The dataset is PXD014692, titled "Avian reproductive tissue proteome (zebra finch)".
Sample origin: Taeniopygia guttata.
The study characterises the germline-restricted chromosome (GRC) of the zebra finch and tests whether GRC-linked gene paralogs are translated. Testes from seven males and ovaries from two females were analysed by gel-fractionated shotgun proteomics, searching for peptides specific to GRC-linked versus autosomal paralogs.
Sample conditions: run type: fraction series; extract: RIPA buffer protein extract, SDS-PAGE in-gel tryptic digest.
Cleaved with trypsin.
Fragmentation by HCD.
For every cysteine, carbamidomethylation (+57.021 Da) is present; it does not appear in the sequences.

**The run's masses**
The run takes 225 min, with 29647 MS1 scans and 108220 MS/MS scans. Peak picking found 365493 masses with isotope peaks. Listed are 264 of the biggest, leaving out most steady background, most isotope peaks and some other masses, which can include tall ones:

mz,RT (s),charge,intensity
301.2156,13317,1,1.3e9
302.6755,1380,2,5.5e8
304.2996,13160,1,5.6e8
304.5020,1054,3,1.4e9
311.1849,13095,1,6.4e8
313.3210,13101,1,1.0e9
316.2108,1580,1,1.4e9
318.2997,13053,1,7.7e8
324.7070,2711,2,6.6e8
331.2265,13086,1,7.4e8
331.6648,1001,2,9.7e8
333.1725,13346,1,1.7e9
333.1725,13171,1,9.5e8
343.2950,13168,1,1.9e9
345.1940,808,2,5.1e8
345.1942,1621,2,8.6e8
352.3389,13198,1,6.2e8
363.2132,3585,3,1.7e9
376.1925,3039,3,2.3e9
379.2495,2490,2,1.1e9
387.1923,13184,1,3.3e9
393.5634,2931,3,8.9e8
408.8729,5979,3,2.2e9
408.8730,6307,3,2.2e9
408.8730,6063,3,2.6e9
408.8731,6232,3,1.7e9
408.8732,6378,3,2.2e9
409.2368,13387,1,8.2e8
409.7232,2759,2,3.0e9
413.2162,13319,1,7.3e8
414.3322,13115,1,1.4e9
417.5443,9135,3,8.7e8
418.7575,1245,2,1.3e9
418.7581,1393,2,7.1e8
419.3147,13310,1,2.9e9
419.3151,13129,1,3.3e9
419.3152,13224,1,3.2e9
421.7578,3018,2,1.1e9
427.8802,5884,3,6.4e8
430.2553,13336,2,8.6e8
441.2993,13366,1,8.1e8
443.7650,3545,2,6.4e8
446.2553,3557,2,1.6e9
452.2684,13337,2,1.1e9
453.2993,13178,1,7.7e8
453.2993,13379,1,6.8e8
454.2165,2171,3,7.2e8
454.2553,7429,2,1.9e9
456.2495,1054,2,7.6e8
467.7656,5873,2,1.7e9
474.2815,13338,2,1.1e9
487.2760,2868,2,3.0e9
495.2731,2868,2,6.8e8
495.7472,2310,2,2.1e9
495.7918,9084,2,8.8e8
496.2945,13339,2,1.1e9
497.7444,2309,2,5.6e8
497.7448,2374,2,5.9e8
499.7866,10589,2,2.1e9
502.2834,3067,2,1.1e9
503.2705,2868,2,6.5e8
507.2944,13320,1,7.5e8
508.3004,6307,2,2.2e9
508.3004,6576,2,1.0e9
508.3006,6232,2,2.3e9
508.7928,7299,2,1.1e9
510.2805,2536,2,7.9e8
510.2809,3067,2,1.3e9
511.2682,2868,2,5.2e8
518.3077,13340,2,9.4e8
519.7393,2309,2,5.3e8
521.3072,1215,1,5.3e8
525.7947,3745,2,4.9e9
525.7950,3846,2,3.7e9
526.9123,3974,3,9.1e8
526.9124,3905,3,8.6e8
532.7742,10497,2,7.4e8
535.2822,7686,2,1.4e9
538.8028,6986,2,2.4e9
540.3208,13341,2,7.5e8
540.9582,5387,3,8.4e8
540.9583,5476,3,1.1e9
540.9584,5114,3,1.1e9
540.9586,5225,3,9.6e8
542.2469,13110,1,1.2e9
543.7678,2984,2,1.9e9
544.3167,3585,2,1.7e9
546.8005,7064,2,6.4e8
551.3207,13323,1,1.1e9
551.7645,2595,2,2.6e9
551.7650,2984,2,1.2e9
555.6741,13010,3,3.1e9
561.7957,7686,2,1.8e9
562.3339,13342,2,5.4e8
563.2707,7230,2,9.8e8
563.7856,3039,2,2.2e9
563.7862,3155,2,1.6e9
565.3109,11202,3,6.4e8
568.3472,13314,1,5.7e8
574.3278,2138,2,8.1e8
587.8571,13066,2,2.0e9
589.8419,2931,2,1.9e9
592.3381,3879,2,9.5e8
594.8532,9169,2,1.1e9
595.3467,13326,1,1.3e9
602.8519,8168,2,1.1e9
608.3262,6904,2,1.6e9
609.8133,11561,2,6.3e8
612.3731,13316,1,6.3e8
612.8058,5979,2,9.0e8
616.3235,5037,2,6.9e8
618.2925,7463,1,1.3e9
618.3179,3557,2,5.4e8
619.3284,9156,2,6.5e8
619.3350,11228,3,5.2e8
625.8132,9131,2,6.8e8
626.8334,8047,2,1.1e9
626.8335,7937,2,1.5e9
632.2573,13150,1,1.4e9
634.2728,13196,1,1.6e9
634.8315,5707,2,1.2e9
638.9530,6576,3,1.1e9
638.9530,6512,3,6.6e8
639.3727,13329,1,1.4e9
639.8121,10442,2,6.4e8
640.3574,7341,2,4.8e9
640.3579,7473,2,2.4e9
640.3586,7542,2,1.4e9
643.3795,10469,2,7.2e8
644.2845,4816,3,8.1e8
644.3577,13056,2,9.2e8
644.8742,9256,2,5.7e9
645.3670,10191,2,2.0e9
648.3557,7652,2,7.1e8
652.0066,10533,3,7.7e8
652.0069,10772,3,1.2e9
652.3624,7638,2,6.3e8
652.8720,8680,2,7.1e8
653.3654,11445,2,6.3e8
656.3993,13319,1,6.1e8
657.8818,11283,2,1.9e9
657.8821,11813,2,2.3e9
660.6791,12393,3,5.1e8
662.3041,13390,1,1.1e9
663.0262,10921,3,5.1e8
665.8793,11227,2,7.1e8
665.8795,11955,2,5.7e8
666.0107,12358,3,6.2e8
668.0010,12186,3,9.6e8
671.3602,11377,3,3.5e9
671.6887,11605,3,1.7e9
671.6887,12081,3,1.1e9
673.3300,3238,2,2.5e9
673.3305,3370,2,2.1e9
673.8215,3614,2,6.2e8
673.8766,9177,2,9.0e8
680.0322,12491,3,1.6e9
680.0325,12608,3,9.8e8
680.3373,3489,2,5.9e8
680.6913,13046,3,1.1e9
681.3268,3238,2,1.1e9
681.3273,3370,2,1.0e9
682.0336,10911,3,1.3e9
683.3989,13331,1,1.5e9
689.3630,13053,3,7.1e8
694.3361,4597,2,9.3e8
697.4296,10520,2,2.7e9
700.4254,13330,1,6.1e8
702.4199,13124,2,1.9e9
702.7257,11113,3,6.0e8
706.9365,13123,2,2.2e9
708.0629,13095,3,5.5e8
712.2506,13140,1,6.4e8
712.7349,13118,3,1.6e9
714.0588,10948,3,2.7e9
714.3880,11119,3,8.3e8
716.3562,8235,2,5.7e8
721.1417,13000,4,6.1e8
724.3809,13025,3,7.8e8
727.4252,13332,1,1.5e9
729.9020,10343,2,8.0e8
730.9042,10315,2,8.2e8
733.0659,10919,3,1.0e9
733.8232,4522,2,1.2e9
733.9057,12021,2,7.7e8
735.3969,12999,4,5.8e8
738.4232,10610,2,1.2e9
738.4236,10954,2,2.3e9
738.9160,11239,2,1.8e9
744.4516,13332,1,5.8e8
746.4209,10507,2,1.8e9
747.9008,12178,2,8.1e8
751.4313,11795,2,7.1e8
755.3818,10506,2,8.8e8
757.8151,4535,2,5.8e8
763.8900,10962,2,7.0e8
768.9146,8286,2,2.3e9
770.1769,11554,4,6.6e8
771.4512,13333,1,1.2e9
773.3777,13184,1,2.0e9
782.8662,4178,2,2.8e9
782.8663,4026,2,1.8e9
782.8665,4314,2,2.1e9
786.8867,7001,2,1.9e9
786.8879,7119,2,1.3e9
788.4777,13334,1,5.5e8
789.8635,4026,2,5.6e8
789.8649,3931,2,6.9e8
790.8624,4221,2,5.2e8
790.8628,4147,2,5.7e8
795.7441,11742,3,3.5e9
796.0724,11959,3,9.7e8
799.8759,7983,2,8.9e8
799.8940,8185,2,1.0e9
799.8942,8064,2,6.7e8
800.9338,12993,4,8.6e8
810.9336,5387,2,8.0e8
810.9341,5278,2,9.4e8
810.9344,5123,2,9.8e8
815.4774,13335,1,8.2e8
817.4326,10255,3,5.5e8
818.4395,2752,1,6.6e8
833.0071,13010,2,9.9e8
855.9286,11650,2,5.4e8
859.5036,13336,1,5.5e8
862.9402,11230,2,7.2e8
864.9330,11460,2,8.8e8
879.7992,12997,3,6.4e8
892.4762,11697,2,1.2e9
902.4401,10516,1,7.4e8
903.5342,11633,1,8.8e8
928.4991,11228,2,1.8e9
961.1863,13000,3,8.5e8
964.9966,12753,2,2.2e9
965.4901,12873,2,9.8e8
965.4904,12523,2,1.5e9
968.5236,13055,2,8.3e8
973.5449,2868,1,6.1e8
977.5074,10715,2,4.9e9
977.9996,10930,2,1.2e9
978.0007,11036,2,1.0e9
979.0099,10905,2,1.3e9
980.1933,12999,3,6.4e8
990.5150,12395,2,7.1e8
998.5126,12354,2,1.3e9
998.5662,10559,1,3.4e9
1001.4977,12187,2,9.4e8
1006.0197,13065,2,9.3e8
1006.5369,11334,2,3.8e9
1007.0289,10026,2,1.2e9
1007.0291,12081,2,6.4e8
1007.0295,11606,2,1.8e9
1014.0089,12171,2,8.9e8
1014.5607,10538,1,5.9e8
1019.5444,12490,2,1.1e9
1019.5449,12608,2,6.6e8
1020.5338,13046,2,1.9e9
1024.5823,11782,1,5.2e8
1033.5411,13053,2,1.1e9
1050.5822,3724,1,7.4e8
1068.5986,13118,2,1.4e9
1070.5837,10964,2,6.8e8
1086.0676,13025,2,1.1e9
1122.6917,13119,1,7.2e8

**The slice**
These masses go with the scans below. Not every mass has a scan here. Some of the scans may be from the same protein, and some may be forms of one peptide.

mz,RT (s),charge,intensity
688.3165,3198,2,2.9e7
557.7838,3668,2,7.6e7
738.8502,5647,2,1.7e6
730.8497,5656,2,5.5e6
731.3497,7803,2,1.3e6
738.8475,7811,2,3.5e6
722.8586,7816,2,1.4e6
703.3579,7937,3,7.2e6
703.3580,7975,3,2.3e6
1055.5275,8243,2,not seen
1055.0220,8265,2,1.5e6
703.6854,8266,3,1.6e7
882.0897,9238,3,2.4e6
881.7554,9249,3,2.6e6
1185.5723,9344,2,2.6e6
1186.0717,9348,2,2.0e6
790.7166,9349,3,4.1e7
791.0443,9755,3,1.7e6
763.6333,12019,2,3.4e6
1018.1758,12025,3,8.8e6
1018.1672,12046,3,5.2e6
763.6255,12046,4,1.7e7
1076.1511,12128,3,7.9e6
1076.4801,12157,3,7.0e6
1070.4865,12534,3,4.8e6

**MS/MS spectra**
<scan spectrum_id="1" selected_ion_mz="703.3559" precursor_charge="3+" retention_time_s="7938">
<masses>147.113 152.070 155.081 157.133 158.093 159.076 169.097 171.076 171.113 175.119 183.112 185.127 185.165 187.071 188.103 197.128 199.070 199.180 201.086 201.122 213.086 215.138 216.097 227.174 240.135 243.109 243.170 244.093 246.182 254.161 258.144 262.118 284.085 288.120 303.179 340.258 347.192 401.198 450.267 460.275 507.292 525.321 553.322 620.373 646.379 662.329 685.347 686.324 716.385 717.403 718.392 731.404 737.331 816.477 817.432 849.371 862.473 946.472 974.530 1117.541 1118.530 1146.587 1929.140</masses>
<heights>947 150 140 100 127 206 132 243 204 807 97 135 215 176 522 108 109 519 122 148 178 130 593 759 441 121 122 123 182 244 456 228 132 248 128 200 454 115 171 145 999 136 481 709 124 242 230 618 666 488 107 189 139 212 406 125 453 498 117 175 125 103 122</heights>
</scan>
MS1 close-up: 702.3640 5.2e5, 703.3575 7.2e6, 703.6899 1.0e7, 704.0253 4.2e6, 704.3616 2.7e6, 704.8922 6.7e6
Annotated peaks: 147.113 y1 | 197.128 y3²⁺ | 246.182 y2 | 254.161 b2 | 262.118 int(GGF) | 450.267 y4 | 507.292 y5 | 553.322 b4 | 620.373 y6 | 716.385 b5 | 731.404 y7-NH3 | 817.432 b6 | 862.473 y8 | 946.472 b7 | 1117.541 b9
Peptide matches:
1) RPWLYTENGENQIGGFVK: 99%
Protein: Carboxypeptidase (CTSA, H0Z6V7)

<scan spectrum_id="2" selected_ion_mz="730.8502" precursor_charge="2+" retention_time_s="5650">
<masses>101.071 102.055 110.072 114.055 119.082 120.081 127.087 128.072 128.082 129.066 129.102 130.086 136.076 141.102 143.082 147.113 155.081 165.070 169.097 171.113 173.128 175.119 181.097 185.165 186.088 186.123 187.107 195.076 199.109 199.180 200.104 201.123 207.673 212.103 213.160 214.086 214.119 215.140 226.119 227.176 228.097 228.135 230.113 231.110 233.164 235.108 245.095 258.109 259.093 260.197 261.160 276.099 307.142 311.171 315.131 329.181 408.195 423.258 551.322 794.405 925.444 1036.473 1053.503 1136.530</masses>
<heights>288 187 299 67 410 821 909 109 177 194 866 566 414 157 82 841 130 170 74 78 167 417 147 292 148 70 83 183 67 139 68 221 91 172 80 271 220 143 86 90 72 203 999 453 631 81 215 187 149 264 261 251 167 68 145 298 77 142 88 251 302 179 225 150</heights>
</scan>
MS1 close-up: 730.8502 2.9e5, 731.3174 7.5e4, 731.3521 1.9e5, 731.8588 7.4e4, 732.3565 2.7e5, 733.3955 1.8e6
Annotated peaks: 101.071 Q immonium | 102.055 E immonium | 120.081 F immonium | 129.102 y1-H2O | 130.086 y1-NH3 | 136.076 Y immonium | 147.113 y1 | 233.164 a2 | 260.197 y2 | 261.160 b2 | 408.195 b3 | 423.258 y3 | 551.322 y4 | 794.405 y6 | 925.444 y7 | 1036.473 y8-NH3 | 1053.503 y8
Peptide matches:
1) LFM[Oxidation]QMNEQYLK: 99%
Protein: Carboxypeptidase (CTSA, H0Z6V7)

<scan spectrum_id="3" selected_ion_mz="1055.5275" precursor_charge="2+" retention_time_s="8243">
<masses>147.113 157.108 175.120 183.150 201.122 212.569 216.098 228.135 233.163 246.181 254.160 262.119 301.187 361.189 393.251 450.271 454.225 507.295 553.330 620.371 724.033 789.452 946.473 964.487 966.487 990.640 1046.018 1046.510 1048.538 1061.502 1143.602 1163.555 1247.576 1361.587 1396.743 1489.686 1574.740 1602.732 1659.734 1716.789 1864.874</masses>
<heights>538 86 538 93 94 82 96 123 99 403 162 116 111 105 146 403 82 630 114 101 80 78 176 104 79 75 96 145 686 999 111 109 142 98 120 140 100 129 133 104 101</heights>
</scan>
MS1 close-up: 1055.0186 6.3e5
Annotated peaks: 147.113 y1 | 228.135 int(IGG) | 246.181 y2 | 254.160 b2 | 262.119 int(GGF) | 361.189 int(GGFV) | 393.251 y3 | 450.271 y4 | 507.295 y5 | 553.330 b4 | 620.371 y6 | 946.473 b7 | 1046.018 precursor-H2O²⁺ | 1046.510 precursor-NH3²⁺ | 1048.538 y10 | 1061.502 b8 | 1163.555 y11 | 1247.576 b10 | 1361.587 b11 | 1489.686 b12 | 1602.732 b13 | 1716.789 b15
Peptide matches:
1) RPWLYTEN[Deamidated]GENQIGGFVK with an M+1 precursor: 90%
Protein: Carboxypeptidase (CTSA, H0Z6V7)

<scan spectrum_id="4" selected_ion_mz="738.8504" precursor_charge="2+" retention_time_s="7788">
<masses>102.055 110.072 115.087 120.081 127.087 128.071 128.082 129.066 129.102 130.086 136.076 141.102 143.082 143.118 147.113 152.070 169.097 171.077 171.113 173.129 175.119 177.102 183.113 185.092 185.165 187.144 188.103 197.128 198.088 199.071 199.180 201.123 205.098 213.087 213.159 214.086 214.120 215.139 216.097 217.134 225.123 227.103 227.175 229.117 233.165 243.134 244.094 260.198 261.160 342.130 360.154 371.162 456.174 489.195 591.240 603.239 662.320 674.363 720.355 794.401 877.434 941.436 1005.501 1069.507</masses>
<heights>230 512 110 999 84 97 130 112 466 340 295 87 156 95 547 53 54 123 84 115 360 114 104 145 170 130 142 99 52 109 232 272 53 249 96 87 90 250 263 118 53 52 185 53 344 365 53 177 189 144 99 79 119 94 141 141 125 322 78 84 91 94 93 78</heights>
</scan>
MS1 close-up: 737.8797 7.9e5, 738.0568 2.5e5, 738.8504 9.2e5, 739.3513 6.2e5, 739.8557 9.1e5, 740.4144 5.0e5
Compared with scan 2, the neutral mass is about 16.00 Da heavier. Shared peaks include scan 2's b2, y1, y2 and y6. Moved by the same mass: scan 2's y7 to 941.436, y8 to 1069.507.
Annotated peaks: 102.055 E immonium | 120.081 F immonium | 129.102 y1-H2O | 130.086 y1-NH3 | 136.076 Y immonium | 147.113 y1 | 233.165 a2 | 260.198 y2 | 261.160 b2 | 794.401 y6 | 941.436 y7 | 1005.501 y8-CH4SO | 1069.507 y8
Peptide matches:
1) LFM[Oxidation]QM[Oxidation]NEQYLK: 99%
Protein: Carboxypeptidase (CTSA, H0Z6V7)

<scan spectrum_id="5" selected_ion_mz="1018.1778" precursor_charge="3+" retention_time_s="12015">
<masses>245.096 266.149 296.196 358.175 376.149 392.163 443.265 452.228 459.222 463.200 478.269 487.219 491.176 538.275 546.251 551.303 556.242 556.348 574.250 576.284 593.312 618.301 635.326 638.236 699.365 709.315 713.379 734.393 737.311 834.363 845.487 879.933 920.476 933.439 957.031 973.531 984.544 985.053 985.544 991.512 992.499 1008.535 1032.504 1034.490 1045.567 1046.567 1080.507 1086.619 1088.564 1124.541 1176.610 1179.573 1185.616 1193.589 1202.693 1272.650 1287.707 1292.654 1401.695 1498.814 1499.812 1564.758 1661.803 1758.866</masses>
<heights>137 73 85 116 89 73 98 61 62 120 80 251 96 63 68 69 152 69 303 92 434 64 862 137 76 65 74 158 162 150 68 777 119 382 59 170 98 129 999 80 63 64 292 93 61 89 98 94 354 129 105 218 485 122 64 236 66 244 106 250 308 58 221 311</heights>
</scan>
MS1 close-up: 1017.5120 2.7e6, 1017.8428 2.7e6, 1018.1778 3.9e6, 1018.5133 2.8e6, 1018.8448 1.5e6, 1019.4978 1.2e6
Annotated peaks: 266.149 int(PPA) | 296.196 int(PVV) | 358.175 int(PPY) | 376.149 int(PYD) | 443.265 int(FPVV) | 452.228 y7-NH3²⁺ | 459.222 int(DFPV) | 487.219 int(PPYE) | 491.176 int(PYDD) | 538.275 y4 | 556.348 int(PVVFL) | 574.250 int(PPYES) | 593.312 y10²⁺ | 618.301 y5-NH3 | 635.326 y5 | 709.315 a6 | 734.393 y6 | 737.311 b6 | 834.363 b7 | 879.933 y15²⁺ | 920.476 y7 | 933.439 b8 | 991.512 y8 | 1032.504 b9 | 1088.564 y9 | 1179.573 b10 | 1185.616 y10 | 1272.650 y11 | 1292.654 b11 | 1401.695 y12 | 1564.758 y13 | 1661.803 y14 | 1758.866 y15
Peptide matches:
1) VPYDDFPVVFLPPYESPPAWVPPHER with an M+2 precursor: 99%
Protein: PDZ domain-containing protein 11 (PDZD11, H0YWL8)

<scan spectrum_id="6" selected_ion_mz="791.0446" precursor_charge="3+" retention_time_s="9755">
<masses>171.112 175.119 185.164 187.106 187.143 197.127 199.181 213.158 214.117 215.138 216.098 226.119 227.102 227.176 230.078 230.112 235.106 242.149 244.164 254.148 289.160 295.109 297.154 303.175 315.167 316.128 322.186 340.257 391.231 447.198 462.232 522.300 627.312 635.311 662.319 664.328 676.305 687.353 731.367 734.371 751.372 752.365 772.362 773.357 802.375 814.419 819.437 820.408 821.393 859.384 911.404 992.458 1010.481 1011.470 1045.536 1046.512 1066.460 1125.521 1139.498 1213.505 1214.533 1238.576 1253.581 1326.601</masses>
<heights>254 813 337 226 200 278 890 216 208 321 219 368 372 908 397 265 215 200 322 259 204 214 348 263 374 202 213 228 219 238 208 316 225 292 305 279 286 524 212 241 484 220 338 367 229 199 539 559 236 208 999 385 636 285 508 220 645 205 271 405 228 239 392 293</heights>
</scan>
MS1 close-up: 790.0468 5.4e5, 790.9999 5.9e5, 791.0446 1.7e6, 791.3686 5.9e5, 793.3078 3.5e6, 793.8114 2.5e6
Annotated peaks: 175.119 y1 | 289.160 y2 | 322.186 b3 | 447.198 y7-H2O²⁺ | 522.300 b5 | 664.328 y5 | 751.372 y6 | 819.437 b8 | 911.404 y7 | 992.458 y8-H2O | 1010.481 y8 | 1045.536 b10 | 1139.498 y9
Peptide matches:
1) ALHISPEAPEWQ[Deamidated]VCSFEVNR with an M+1 precursor: 80%
2) ALHISPEAPEWQVCSFEVNR with an M+2 precursor: 10%
Protein: Carboxypeptidase (CTSA, H0Z6V7)

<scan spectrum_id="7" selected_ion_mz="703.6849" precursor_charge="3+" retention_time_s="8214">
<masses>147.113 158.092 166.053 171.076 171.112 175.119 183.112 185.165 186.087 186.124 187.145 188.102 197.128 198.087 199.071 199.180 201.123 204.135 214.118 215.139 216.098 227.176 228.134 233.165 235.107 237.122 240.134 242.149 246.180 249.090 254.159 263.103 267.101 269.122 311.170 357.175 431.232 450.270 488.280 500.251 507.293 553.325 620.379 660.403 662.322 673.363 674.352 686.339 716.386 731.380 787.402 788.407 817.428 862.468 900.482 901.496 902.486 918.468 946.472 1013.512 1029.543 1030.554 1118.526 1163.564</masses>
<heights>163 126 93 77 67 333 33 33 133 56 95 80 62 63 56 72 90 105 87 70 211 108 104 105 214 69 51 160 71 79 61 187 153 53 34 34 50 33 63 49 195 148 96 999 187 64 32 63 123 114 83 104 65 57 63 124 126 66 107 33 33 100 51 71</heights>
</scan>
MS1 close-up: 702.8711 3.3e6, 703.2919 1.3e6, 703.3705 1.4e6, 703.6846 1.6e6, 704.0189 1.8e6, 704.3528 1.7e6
Compared with scan 1, the neutral mass is about 0.99 Da heavier. Recurring here: scan 1's b7, y1, y2, y3²⁺, y4, y5, y6 and y8. Shifted by that mass: that scan's b9 to 1118.526.
Annotated peaks: 147.113 y1 | 197.128 y3²⁺ | 246.180 y2 | 254.159 b2 | 450.270 y4 | 507.293 y5 | 553.325 b4 | 620.379 y6 | 716.386 b5 | 817.428 b6 | 862.468 y8 | 946.472 b7 | 1118.526 b9 | 1163.564 y11
Peptide matches:
1) RPWLYTEN[Deamidated]GENQIGGFVK: 95%
Protein: Carboxypeptidase (CTSA, H0Z6V7)

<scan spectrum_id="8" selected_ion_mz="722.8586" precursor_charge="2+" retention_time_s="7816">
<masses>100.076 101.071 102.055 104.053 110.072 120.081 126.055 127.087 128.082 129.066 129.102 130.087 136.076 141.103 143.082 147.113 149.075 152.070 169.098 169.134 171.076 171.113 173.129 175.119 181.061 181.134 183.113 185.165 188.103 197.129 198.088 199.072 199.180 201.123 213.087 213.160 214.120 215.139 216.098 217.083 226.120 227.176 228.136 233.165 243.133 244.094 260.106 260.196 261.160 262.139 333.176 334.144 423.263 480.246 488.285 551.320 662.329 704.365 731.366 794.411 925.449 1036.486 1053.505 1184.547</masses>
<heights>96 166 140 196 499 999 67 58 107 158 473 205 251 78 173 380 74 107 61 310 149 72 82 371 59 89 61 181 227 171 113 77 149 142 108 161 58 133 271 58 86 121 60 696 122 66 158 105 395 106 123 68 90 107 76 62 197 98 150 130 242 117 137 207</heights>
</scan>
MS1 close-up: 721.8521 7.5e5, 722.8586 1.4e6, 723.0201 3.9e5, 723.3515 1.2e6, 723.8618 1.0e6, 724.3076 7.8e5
Against scan 2, this peptide measures about 15.98 Da lighter. The peaks in common include that scan's b2, y1, y2, y3, y4, y6, y7 and y8.
Annotated peaks: 101.071 Q immonium | 102.055 E immonium | 104.053 M immonium | 120.081 F immonium | 129.102 y1-H2O | 130.087 y1-NH3 | 136.076 Y immonium | 147.113 y1 | 233.165 a2 | 260.196 y2 | 261.160 b2 | 423.263 y3 | 551.320 y4 | 794.411 y6 | 925.449 y7 | 1036.486 y8-NH3 | 1053.505 y8 | 1184.547 y9
Peptide matches:
1) LFMQMNEQYLK: 90%
Protein: Carboxypeptidase (CTSA, H0Z6V7)

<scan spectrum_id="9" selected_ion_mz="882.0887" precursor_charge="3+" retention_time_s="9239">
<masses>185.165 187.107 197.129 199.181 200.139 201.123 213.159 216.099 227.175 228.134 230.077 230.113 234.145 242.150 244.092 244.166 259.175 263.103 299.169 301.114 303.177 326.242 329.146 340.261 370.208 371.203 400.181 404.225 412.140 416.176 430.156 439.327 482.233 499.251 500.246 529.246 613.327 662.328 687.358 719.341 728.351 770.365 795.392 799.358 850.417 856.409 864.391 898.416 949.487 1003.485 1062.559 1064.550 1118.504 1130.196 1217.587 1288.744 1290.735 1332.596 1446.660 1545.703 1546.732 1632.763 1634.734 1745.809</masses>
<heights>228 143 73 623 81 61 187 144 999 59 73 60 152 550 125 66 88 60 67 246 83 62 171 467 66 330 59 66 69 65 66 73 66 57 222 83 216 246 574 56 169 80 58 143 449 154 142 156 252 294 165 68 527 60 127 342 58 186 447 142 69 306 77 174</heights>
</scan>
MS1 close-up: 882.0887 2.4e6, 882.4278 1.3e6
Annotated peaks: 234.145 y2 | 242.150 b3 | 299.169 int(GLQ) | 301.114 int(GDQ) | 329.146 int(VND) | 370.208 b4 | 371.203 y3 | 400.181 int(GDQV) | 416.176 int(SVND) | 430.156 int(QEGD) | 482.233 b5-NH3 | 499.251 b5 | 500.246 y4 | 613.327 y5 | 728.351 y6 | 799.358 b8 | 856.409 y7 | 898.416 b9 | 1003.485 y8 | 1118.504 y9 | 1217.587 y10 | 1332.596 y11 | 1446.660 y12 | 1545.703 y13 | 1632.763 y14 | 1745.809 y15
Peptide matches:
1) AGLQEGDQVLSVNDVDFQDIEHSK with an M+1 precursor: 99%
Protein: PDZ domain-containing protein 11 (PDZD11, H0YWL8)

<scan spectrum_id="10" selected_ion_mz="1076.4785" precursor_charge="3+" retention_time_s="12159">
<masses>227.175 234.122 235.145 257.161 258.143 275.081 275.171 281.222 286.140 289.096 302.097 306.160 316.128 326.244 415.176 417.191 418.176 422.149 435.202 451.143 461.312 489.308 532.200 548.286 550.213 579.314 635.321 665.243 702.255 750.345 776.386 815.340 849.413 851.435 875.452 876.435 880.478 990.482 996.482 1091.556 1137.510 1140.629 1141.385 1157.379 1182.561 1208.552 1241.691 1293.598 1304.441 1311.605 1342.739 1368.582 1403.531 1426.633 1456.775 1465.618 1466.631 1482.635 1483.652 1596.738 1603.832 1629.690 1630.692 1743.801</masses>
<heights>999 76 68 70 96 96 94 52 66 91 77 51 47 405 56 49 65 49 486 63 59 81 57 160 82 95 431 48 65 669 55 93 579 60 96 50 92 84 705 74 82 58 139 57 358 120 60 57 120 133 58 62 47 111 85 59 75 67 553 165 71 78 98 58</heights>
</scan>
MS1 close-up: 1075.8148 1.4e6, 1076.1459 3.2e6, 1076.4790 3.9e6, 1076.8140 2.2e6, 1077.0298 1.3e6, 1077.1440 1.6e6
Annotated peaks: 227.175 b2 | 257.161 y2-H2O | 258.143 y2-NH3 | 275.081 int(CN) | 275.171 y2 | 286.140 int(LGD) | 289.096 int(CQ) | 302.097 int(GDE) | 316.128 int(EW) | 326.244 b3 | 417.191 y3-H2O | 418.176 y3-NH3 | 422.149 int(CNF) | 435.202 y3 | 451.143 int(YN[Deamidated]GD) | 461.312 a4 | 489.308 b4 | 548.286 y4 | 635.321 y5 | 750.345 y6 | 776.386 b7 | 849.413 y7 | 875.452 b8 | 990.482 b9 | 996.482 y8 | 1137.510 b10 | 1182.561 y9 | 1208.552 b11 | 1293.598 y10-H2O | 1311.605 y10 | 1368.582 b12 | 1426.633 y11 | 1466.631 y12-NH3 | 1482.635 b13 | 1483.652 y12 | 1596.738 y13 | 1629.690 b14 | 1630.692 b14 13C | 1743.801 y14
Peptide matches:
1) ILVYN[Deamidated]GDVDM[Oxidation]ACNFLGDEWFVDSLCQK with an M+2 precursor: 90%
Protein: Carboxypeptidase (CTSA, H0Z6V7)

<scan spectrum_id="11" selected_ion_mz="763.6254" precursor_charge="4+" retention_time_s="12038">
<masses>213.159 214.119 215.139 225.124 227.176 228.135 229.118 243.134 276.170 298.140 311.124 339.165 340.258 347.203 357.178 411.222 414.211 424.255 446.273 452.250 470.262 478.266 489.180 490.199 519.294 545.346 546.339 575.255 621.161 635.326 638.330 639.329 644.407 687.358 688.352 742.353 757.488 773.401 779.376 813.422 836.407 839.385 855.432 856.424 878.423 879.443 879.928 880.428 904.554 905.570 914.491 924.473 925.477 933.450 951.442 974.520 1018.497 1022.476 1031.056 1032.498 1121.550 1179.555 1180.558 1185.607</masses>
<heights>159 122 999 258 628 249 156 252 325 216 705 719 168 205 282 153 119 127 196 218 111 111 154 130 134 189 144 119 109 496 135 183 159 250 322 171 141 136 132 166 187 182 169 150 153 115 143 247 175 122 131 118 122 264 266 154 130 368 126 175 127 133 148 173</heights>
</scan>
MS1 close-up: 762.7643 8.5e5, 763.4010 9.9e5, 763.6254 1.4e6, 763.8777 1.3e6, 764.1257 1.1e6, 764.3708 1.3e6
Annotated peaks: 635.326 y5 | 879.928 y15²⁺ | 880.428 y15²⁺ 13C | 933.450 b8 | 1032.498 b9 | 1179.555 b10 | 1180.558 b10 13C | 1185.607 y10
Peptide matches:
1) VPYDDFPVVFLPPYESPPAWVPPHER with an M+1 precursor: 45%
2) something unlisted: 55%
Protein: PDZ domain-containing protein 11 (PDZD11, H0YWL8), if the peptide is right

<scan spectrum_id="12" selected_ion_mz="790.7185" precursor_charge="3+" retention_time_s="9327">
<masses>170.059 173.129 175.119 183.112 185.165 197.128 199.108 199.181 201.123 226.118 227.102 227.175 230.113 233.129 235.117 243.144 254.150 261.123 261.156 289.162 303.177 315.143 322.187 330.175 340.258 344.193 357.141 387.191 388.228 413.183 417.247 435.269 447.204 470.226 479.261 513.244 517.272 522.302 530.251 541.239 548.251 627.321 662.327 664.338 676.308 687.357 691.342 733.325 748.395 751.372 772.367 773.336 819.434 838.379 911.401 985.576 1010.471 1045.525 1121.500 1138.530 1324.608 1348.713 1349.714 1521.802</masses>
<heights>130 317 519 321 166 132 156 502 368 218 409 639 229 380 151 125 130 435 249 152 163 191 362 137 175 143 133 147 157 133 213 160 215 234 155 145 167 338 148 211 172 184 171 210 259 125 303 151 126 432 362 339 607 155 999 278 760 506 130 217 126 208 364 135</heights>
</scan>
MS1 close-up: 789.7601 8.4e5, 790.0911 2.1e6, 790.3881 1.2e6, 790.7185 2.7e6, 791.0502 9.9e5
Annotated peaks: 175.119 y1 | 289.162 y2 | 322.187 b3 | 388.228 y3 | 413.183 int(PEW) | 435.269 b4 | 447.204 y7-H2O²⁺ | 517.272 y4 | 522.302 b5 | 541.239 int(PEWQ) | 664.338 y5 | 748.395 b7 | 751.372 y6 | 819.434 b8 | 911.401 y7 | 1010.471 y8 | 1045.525 b10 | 1121.500 y9-NH3 | 1138.530 y9 | 1324.608 y10
Peptide matches:
1) ALHISPEAPEWQVCSFEVNR with an M+1 precursor: 99%
Protein: Carboxypeptidase (CTSA, H0Z6V7)

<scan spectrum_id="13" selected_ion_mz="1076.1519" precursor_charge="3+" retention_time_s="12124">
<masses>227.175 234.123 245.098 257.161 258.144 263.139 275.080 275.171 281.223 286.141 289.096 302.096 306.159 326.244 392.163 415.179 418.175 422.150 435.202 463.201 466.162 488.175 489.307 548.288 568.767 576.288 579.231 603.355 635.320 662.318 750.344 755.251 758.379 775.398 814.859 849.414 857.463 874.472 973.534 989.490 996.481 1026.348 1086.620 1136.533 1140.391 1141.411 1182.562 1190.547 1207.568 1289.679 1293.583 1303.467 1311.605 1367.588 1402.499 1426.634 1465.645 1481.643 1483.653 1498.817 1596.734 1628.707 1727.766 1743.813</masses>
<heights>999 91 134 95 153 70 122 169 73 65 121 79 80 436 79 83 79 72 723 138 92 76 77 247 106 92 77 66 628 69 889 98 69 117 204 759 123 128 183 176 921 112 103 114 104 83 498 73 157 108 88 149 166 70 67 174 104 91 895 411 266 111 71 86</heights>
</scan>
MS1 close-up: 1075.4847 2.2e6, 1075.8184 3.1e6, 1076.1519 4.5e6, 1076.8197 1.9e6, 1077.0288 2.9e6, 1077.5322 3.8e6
Annotated peaks: 227.175 b2 | 257.161 y2-H2O | 258.144 y2-NH3 | 263.139 int(VY) | 275.080 int(CN) | 275.171 y2 | 286.141 int(LGD) | 289.096 int(CQ) | 302.096 int(GDE) | 326.244 b3 | 415.179 int(LGDE) | 418.175 y3-NH3 | 422.150 int(CNF) | 435.202 y3 | 463.201 int(EWF) | 488.175 int(GDEW) | 489.307 b4 | 548.288 y4 | 603.355 b5 | 635.320 y5 | 750.344 y6 | 758.379 b7-NH3 | 775.398 b7 | 849.414 y7 | 874.472 b8 | 989.490 b9 | 996.481 y8 | 1136.533 b10 | 1182.562 y9 | 1190.547 b11-NH3 | 1207.568 b11 | 1293.583 y10-H2O | 1311.605 y10 | 1367.588 b12 | 1426.634 y11 | 1465.645 y12-H2O | 1481.643 b13 | 1483.653 y12 | 1596.734 y13 | 1628.707 b14 | 1743.813 y14
Peptide matches:
1) ILVYNGDVDM[Oxidation]ACNFLGDEWFVDSLCQK with an M+2 precursor: 99%
Protein: Carboxypeptidase (CTSA, H0Z6V7)

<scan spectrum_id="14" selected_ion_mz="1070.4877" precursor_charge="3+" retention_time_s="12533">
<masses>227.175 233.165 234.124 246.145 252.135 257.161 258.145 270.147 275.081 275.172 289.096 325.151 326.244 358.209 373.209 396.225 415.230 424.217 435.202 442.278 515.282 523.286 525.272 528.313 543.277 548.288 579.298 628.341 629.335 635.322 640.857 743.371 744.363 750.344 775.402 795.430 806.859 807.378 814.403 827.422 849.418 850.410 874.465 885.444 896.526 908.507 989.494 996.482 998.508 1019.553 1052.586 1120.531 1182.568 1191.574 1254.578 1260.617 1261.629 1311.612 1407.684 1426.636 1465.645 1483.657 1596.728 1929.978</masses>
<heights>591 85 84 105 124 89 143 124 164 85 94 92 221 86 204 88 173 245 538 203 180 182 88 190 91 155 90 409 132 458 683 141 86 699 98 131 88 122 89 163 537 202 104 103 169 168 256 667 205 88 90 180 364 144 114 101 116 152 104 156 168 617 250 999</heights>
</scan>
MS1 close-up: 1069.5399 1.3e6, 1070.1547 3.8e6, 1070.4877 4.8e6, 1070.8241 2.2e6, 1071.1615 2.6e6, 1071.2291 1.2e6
Annotated peaks: 227.175 b2 | 257.161 y2-H2O | 258.145 y2-NH3 | 275.081 int(CN) | 275.172 y2 | 289.096 int(CQ) | 326.244 b3 | 435.202 y3 | 548.288 y4 | 635.322 y5 | 750.344 y6 | 775.402 b7 | 849.418 y7 | 874.465 b8 | 989.494 b9 | 996.482 y8 | 1120.531 b10 | 1182.568 y9 | 1191.574 b11 | 1311.612 y10 | 1426.636 y11 | 1465.645 b13 | 1483.657 y12 | 1596.728 y13
Peptide matches:
1) ILVYNGDVDMACNFLGDEWFVDSLCQK with an M+1 precursor: 98%
Protein: Carboxypeptidase (CTSA, H0Z6V7)

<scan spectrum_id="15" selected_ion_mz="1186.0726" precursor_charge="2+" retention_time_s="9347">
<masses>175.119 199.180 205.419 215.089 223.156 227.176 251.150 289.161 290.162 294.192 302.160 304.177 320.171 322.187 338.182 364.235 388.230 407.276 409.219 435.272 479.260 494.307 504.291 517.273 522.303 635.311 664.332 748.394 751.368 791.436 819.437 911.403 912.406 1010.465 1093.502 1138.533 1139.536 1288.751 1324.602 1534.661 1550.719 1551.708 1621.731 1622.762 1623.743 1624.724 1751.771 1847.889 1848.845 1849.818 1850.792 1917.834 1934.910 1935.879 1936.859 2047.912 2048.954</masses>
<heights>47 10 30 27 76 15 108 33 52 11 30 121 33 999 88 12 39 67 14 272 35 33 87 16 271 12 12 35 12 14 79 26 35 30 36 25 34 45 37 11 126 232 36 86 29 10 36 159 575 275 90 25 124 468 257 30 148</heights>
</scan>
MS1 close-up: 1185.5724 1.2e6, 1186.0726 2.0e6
Annotated peaks: 175.119 y1 | 223.156 int(LH-CO) | 251.150 int(LH) | 289.161 y2 | 294.192 a3 | 304.177 b3-H2O | 320.171 int(HIS-H2O) | 322.187 b3 | 338.182 int(HIS) | 364.235 int(LHI) | 388.230 y3 | 407.276 a4 | 435.272 b4 | 494.307 a5 | 504.291 b5-H2O | 517.273 y4 | 522.303 b5 | 664.332 y5 | 748.394 b7 | 751.368 y6 | 791.436 a8 | 819.437 b8 | 911.403 y7 | 912.406 y7 13C | 1010.465 y8 | 1093.502 y18²⁺ | 1534.661 y12-NH3 | 1551.708 y12 | 1751.771 y14 | 1848.845 y15 | 1917.834 y16-H2O | 1935.879 y16 | 2048.954 y17
Peptide matches:
1) ALHISPEAPEWQ[Deamidated]VCSFEVNR with an M+1 precursor: 85%
2) ALHISPEAPEWQVCSFEVNR with an M+2 precursor: 5%
Protein: Carboxypeptidase (CTSA, H0Z6V7)

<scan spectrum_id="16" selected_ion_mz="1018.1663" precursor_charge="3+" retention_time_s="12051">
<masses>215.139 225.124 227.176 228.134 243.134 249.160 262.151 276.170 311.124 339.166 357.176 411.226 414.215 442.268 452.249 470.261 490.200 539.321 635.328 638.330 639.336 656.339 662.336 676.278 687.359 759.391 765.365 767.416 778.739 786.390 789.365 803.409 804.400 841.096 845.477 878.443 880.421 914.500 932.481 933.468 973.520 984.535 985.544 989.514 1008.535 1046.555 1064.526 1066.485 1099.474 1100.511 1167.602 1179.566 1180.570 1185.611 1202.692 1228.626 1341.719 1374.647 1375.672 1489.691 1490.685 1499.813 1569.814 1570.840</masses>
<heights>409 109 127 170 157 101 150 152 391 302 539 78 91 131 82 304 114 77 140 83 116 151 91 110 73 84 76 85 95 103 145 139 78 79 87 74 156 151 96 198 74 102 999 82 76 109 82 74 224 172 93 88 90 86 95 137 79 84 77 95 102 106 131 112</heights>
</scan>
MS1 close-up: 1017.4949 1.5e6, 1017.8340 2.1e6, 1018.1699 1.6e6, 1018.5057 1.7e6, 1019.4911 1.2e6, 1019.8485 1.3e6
Annotated peaks: 635.328 y5 | 1167.602 y10-H2O | 1179.566 b10 | 1180.570 b10 13C | 1185.611 y10
Peptide matches:
1) VPYDDFPVVFLPPYESPPAWVPPHER with an M+2 precursor: 60%
2) something unlisted: 40%
Protein: PDZ domain-containing protein 11 (PDZD11, H0YWL8), if the peptide is right

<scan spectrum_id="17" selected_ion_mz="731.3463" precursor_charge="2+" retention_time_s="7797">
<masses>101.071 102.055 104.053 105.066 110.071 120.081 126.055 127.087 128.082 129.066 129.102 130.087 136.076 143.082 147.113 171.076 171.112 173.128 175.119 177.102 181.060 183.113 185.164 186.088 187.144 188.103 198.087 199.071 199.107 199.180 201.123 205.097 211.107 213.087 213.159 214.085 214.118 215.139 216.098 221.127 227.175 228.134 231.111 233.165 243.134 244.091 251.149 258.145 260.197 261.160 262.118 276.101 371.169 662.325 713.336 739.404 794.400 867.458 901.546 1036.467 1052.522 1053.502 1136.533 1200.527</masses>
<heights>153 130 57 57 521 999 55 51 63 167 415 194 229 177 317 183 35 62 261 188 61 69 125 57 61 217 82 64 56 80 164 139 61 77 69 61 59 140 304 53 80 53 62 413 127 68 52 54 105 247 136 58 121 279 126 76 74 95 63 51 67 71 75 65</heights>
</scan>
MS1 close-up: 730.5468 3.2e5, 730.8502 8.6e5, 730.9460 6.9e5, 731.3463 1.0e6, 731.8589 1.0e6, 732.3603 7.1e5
Annotated peaks: 101.071 Q immonium | 102.055 E immonium | 104.053 M immonium | 120.081 F immonium | 129.102 y1-H2O | 130.087 y1-NH3 | 136.076 Y immonium | 147.113 y1 | 233.165 a2 | 260.197 y2 | 261.160 b2 | 794.400 y6 | 1036.467 y8-NH3 | 1053.502 y8 | 1136.533 y9-CH4SO | 1200.527 y9
Peptide matches:
1) LFM[Oxidation]QMNEQYLK with an M+1 precursor: 95%
Protein: Carboxypeptidase (CTSA, H0Z6V7)

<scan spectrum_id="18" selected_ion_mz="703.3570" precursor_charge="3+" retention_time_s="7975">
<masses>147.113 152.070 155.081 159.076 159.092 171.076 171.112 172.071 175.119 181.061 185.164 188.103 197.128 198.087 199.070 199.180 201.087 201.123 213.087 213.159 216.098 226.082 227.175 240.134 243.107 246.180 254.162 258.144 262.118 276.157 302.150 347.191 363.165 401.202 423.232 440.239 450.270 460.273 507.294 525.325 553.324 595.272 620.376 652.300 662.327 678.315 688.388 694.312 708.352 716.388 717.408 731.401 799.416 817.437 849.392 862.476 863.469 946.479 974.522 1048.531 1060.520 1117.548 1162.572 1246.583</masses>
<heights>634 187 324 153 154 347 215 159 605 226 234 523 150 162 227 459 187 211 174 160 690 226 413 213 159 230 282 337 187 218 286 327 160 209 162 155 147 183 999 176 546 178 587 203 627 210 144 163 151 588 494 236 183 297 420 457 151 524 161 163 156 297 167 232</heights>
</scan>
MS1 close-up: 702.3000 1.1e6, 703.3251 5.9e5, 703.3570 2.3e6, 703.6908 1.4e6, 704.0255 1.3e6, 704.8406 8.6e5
Same precursor as scan 1. The peaks in common include that scan's b9, y1, y2, y3²⁺, y4, y5, y6 and y8.
Annotated peaks: 147.113 y1 | 159.092 W immonium | 171.112 int(IG) | 172.071 int(NG) | 197.128 y3²⁺ | 243.107 int(NQ) | 246.180 y2 | 254.162 b2 | 262.118 int(GGF) | 423.232 y8-NH3²⁺ | 440.239 b3 | 450.270 y4 | 507.294 y5 | 525.325 a4 | 553.324 b4 | 620.376 y6 | 688.388 a5 | 716.388 b5 | 731.401 y7-NH3 | 799.416 b6-H2O | 817.437 b6 | 849.392 b15-H2O²⁺ | 862.476 y8 | 946.479 b7 | 1048.531 y10 | 1060.520 b8 | 1117.548 b9 | 1162.572 y11 | 1246.583 b10
Peptide matches:
1) RPWLYTENGENQIGGFVK: 99%
Protein: Carboxypeptidase (CTSA, H0Z6V7)

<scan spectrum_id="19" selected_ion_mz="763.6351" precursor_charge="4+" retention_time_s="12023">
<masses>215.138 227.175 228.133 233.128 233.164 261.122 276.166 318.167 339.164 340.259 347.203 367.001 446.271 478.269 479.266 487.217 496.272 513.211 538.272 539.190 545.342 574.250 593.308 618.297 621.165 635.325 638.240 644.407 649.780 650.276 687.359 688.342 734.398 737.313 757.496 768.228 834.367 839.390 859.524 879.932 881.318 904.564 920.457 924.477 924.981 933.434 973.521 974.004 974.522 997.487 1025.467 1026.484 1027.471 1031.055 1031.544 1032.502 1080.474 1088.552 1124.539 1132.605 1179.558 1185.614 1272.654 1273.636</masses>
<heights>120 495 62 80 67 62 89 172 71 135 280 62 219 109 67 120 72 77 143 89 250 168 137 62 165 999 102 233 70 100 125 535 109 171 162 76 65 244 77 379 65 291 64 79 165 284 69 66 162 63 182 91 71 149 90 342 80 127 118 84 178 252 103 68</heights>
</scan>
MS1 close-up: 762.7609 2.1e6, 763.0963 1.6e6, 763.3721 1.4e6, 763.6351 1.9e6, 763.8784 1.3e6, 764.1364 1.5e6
Annotated peaks: 318.167 y5²⁺ | 487.217 int(PPYE) | 538.272 y4 | 574.250 int(PPYES) | 593.308 y10²⁺ | 618.297 y5-NH3 | 635.325 y5 | 638.240 int(PYDDF) | 734.398 y6 | 737.313 b6 | 834.367 b7 | 879.932 y15²⁺ | 933.434 b8 | 1032.502 b9 | 1088.552 y9 | 1185.614 y10 | 1272.654 y11
Peptide matches:
1) VPYDDFPVVFLPPYESPPAWVPPHER with an M+1 precursor: 99%
Protein: PDZ domain-containing protein 11 (PDZD11, H0YWL8)

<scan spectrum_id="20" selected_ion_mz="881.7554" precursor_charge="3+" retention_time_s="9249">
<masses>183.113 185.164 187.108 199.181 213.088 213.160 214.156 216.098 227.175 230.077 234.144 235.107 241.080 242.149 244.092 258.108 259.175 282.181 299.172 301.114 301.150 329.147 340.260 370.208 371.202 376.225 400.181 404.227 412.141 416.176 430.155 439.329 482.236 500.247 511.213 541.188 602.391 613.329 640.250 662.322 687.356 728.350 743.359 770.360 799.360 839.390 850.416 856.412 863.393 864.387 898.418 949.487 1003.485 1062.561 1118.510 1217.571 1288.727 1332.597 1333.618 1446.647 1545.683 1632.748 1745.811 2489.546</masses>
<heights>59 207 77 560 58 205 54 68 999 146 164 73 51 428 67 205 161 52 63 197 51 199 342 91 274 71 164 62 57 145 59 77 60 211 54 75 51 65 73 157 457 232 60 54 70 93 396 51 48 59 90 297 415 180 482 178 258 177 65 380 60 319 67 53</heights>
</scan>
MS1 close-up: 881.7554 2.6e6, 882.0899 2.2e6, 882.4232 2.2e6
Annotated peaks: 214.156 a3 | 234.144 y2 | 242.149 b3 | 299.172 int(GLQ) | 301.114 int(GDQ) | 301.150 int(SVN) | 329.147 int(VND) | 370.208 b4 | 371.202 y3 | 400.181 int(GDQV) | 416.176 int(SVND) | 430.155 int(QEGD) | 482.236 y4-H2O | 500.247 y4 | 613.329 y5 | 728.350 y6 | 799.360 b8 | 839.390 y7-NH3 | 856.412 y7 | 898.418 b9 | 1003.485 y8 | 1118.510 y9 | 1217.571 y10 | 1332.597 y11 | 1446.647 y12 | 1632.748 y14 | 1745.811 y15
Peptide matches:
1) AGLQEGDQVLSVNDVDFQDIEHSK: 99%
Protein: PDZ domain-containing protein 11 (PDZD11, H0YWL8)

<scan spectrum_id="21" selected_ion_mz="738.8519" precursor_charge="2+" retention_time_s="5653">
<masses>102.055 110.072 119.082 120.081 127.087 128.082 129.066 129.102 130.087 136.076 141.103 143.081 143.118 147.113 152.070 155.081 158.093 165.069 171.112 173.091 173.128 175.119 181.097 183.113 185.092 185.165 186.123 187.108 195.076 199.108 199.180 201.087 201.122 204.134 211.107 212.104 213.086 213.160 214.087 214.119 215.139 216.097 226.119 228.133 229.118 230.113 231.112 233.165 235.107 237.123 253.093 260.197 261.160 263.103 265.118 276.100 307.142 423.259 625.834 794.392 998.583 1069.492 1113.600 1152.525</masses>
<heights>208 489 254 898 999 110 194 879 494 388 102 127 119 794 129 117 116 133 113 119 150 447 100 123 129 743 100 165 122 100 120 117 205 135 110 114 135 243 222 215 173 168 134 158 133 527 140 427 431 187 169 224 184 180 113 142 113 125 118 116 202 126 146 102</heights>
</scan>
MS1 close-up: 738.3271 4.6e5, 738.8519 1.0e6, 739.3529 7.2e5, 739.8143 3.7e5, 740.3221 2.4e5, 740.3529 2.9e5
Same precursor as scan 4, but 36 min earlier. Shared peaks include that scan's b2, y1, y2, y6 and y8.
Annotated peaks: 102.055 E immonium | 120.081 F immonium | 129.102 y1-H2O | 130.087 y1-NH3 | 136.076 Y immonium | 147.113 y1 | 233.165 a2 | 260.197 y2 | 261.160 b2 | 423.259 y3 | 794.392 y6 | 1069.492 y8 | 1152.525 y9-CH4SO
Peptide matches:
1) LFM[Oxidation]QM[Oxidation]NEQYLK: 90%
Protein: Carboxypeptidase (CTSA, H0Z6V7)

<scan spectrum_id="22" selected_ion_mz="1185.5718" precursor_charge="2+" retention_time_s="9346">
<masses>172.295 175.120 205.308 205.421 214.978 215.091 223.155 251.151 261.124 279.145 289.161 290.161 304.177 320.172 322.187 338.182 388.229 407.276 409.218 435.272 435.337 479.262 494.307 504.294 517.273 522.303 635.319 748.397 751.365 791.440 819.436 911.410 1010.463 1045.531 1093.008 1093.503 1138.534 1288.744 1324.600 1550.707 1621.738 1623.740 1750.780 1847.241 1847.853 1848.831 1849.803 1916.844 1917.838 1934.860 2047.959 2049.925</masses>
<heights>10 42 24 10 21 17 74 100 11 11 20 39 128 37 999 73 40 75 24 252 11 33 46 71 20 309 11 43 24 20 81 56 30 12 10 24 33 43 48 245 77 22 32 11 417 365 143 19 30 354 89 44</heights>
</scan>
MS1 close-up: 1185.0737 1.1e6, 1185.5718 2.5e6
Annotated peaks: 175.120 y1 | 223.155 int(LH-CO) | 251.151 int(LH) | 289.161 y2 | 304.177 b3-H2O | 320.172 int(HIS-H2O) | 322.187 b3 | 338.182 int(HIS) | 388.229 y3 | 407.276 a4 | 435.272 b4 | 494.307 a5 | 504.294 b5-H2O | 517.273 y4 | 522.303 b5 | 748.397 b7 | 751.365 y6 | 791.440 a8 | 819.436 b8 | 911.410 y7 | 1010.463 y8 | 1045.531 b10 | 1093.008 y18²⁺ | 1093.503 y18²⁺ 13C | 1138.534 y9 | 1324.600 y10 | 1550.707 y12 | 1621.738 y13 | 1750.780 y14 | 1847.853 y15 | 1916.844 y16-H2O | 1917.838 y16-NH3 | 1934.860 y16 | 2047.959 y17
Peptide matches:
1) ALHISPEAPEWQVCSFEVNR with an M+1 precursor: 99%
Protein: Carboxypeptidase (CTSA, H0Z6V7)

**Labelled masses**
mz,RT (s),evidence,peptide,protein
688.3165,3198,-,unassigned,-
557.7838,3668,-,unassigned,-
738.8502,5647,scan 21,LFM[Oxidation]QM[Oxidation]NEQYLK,CTSA
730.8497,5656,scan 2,LFM[Oxidation]QMNEQYLK,CTSA
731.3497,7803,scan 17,LFM[Oxidation]QMNEQYLK with an M+1 precursor,CTSA
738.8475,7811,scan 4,LFM[Oxidation]QM[Oxidation]NEQYLK,CTSA
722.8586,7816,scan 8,LFMQMNEQYLK,CTSA
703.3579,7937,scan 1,RPWLYTENGENQIGGFVK,CTSA
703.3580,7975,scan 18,RPWLYTENGENQIGGFVK,CTSA
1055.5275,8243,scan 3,RPWLYTEN[Deamidated]GENQIGGFVK with an M+1 precursor,CTSA
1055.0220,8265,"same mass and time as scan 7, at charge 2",RPWLYTEN[Deamidated]GENQIGGFVK,CTSA
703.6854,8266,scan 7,RPWLYTEN[Deamidated]GENQIGGFVK,CTSA
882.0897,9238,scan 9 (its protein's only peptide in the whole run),AGLQEGDQVLSVNDVDFQDIEHSK with an M+1 precursor,PDZD11 (rests on one peptide)
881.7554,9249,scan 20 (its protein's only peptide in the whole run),AGLQEGDQVLSVNDVDFQDIEHSK,PDZD11 (rests on one peptide)
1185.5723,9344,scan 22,ALHISPEAPEWQVCSFEVNR with an M+1 precursor,CTSA
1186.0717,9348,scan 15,ALHISPEAPEWQ[Deamidated]VCSFEVNR with an M+1 precursor,CTSA
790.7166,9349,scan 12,ALHISPEAPEWQVCSFEVNR with an M+1 precursor,CTSA
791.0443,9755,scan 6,ALHISPEAPEWQ[Deamidated]VCSFEVNR with an M+1 precursor (uncertain),CTSA
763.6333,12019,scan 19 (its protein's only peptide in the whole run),VPYDDFPVVFLPPYESPPAWVPPHER with an M+1 precursor,PDZD11 (rests on one peptide)
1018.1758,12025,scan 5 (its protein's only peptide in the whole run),VPYDDFPVVFLPPYESPPAWVPPHER with an M+2 precursor,PDZD11 (rests on one peptide)
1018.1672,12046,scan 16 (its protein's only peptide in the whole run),VPYDDFPVVFLPPYESPPAWVPPHER with an M+2 precursor (uncertain),"PDZD11, if the peptide is right (rests on one peptide)"
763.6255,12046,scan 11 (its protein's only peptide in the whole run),VPYDDFPVVFLPPYESPPAWVPPHER with an M+1 precursor (only a guess),"PDZD11, if the peptide is right (rests on one peptide)"
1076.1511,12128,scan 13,ILVYNGDVDM[Oxidation]ACNFLGDEWFVDSLCQK with an M+2 precursor,CTSA
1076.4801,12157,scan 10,ILVYN[Deamidated]GDVDM[Oxidation]ACNFLGDEWFVDSLCQK with an M+2 precursor,CTSA
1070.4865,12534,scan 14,ILVYNGDVDMACNFLGDEWFVDSLCQK with an M+1 precursor,CTSA

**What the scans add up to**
- Scans 1, 2, 3, 4, 6, 7, 8, 10, 12, 13, 14, 15, 17, 18, 21 and 22: 4 peptides of Carboxypeptidase (CTSA, H0Z6V7). These scans cover residues 341-360, 365-375, 384-410 and 416-433 of its 471 residues.
- Scans 5, 9, 19 and 20: 2 peptides of PDZ domain-containing protein 11 (PDZD11, H0YWL8). These scans cover residues 5-30 and 86-109 of its 194 residues. Scans 11 and 16 may belong here too.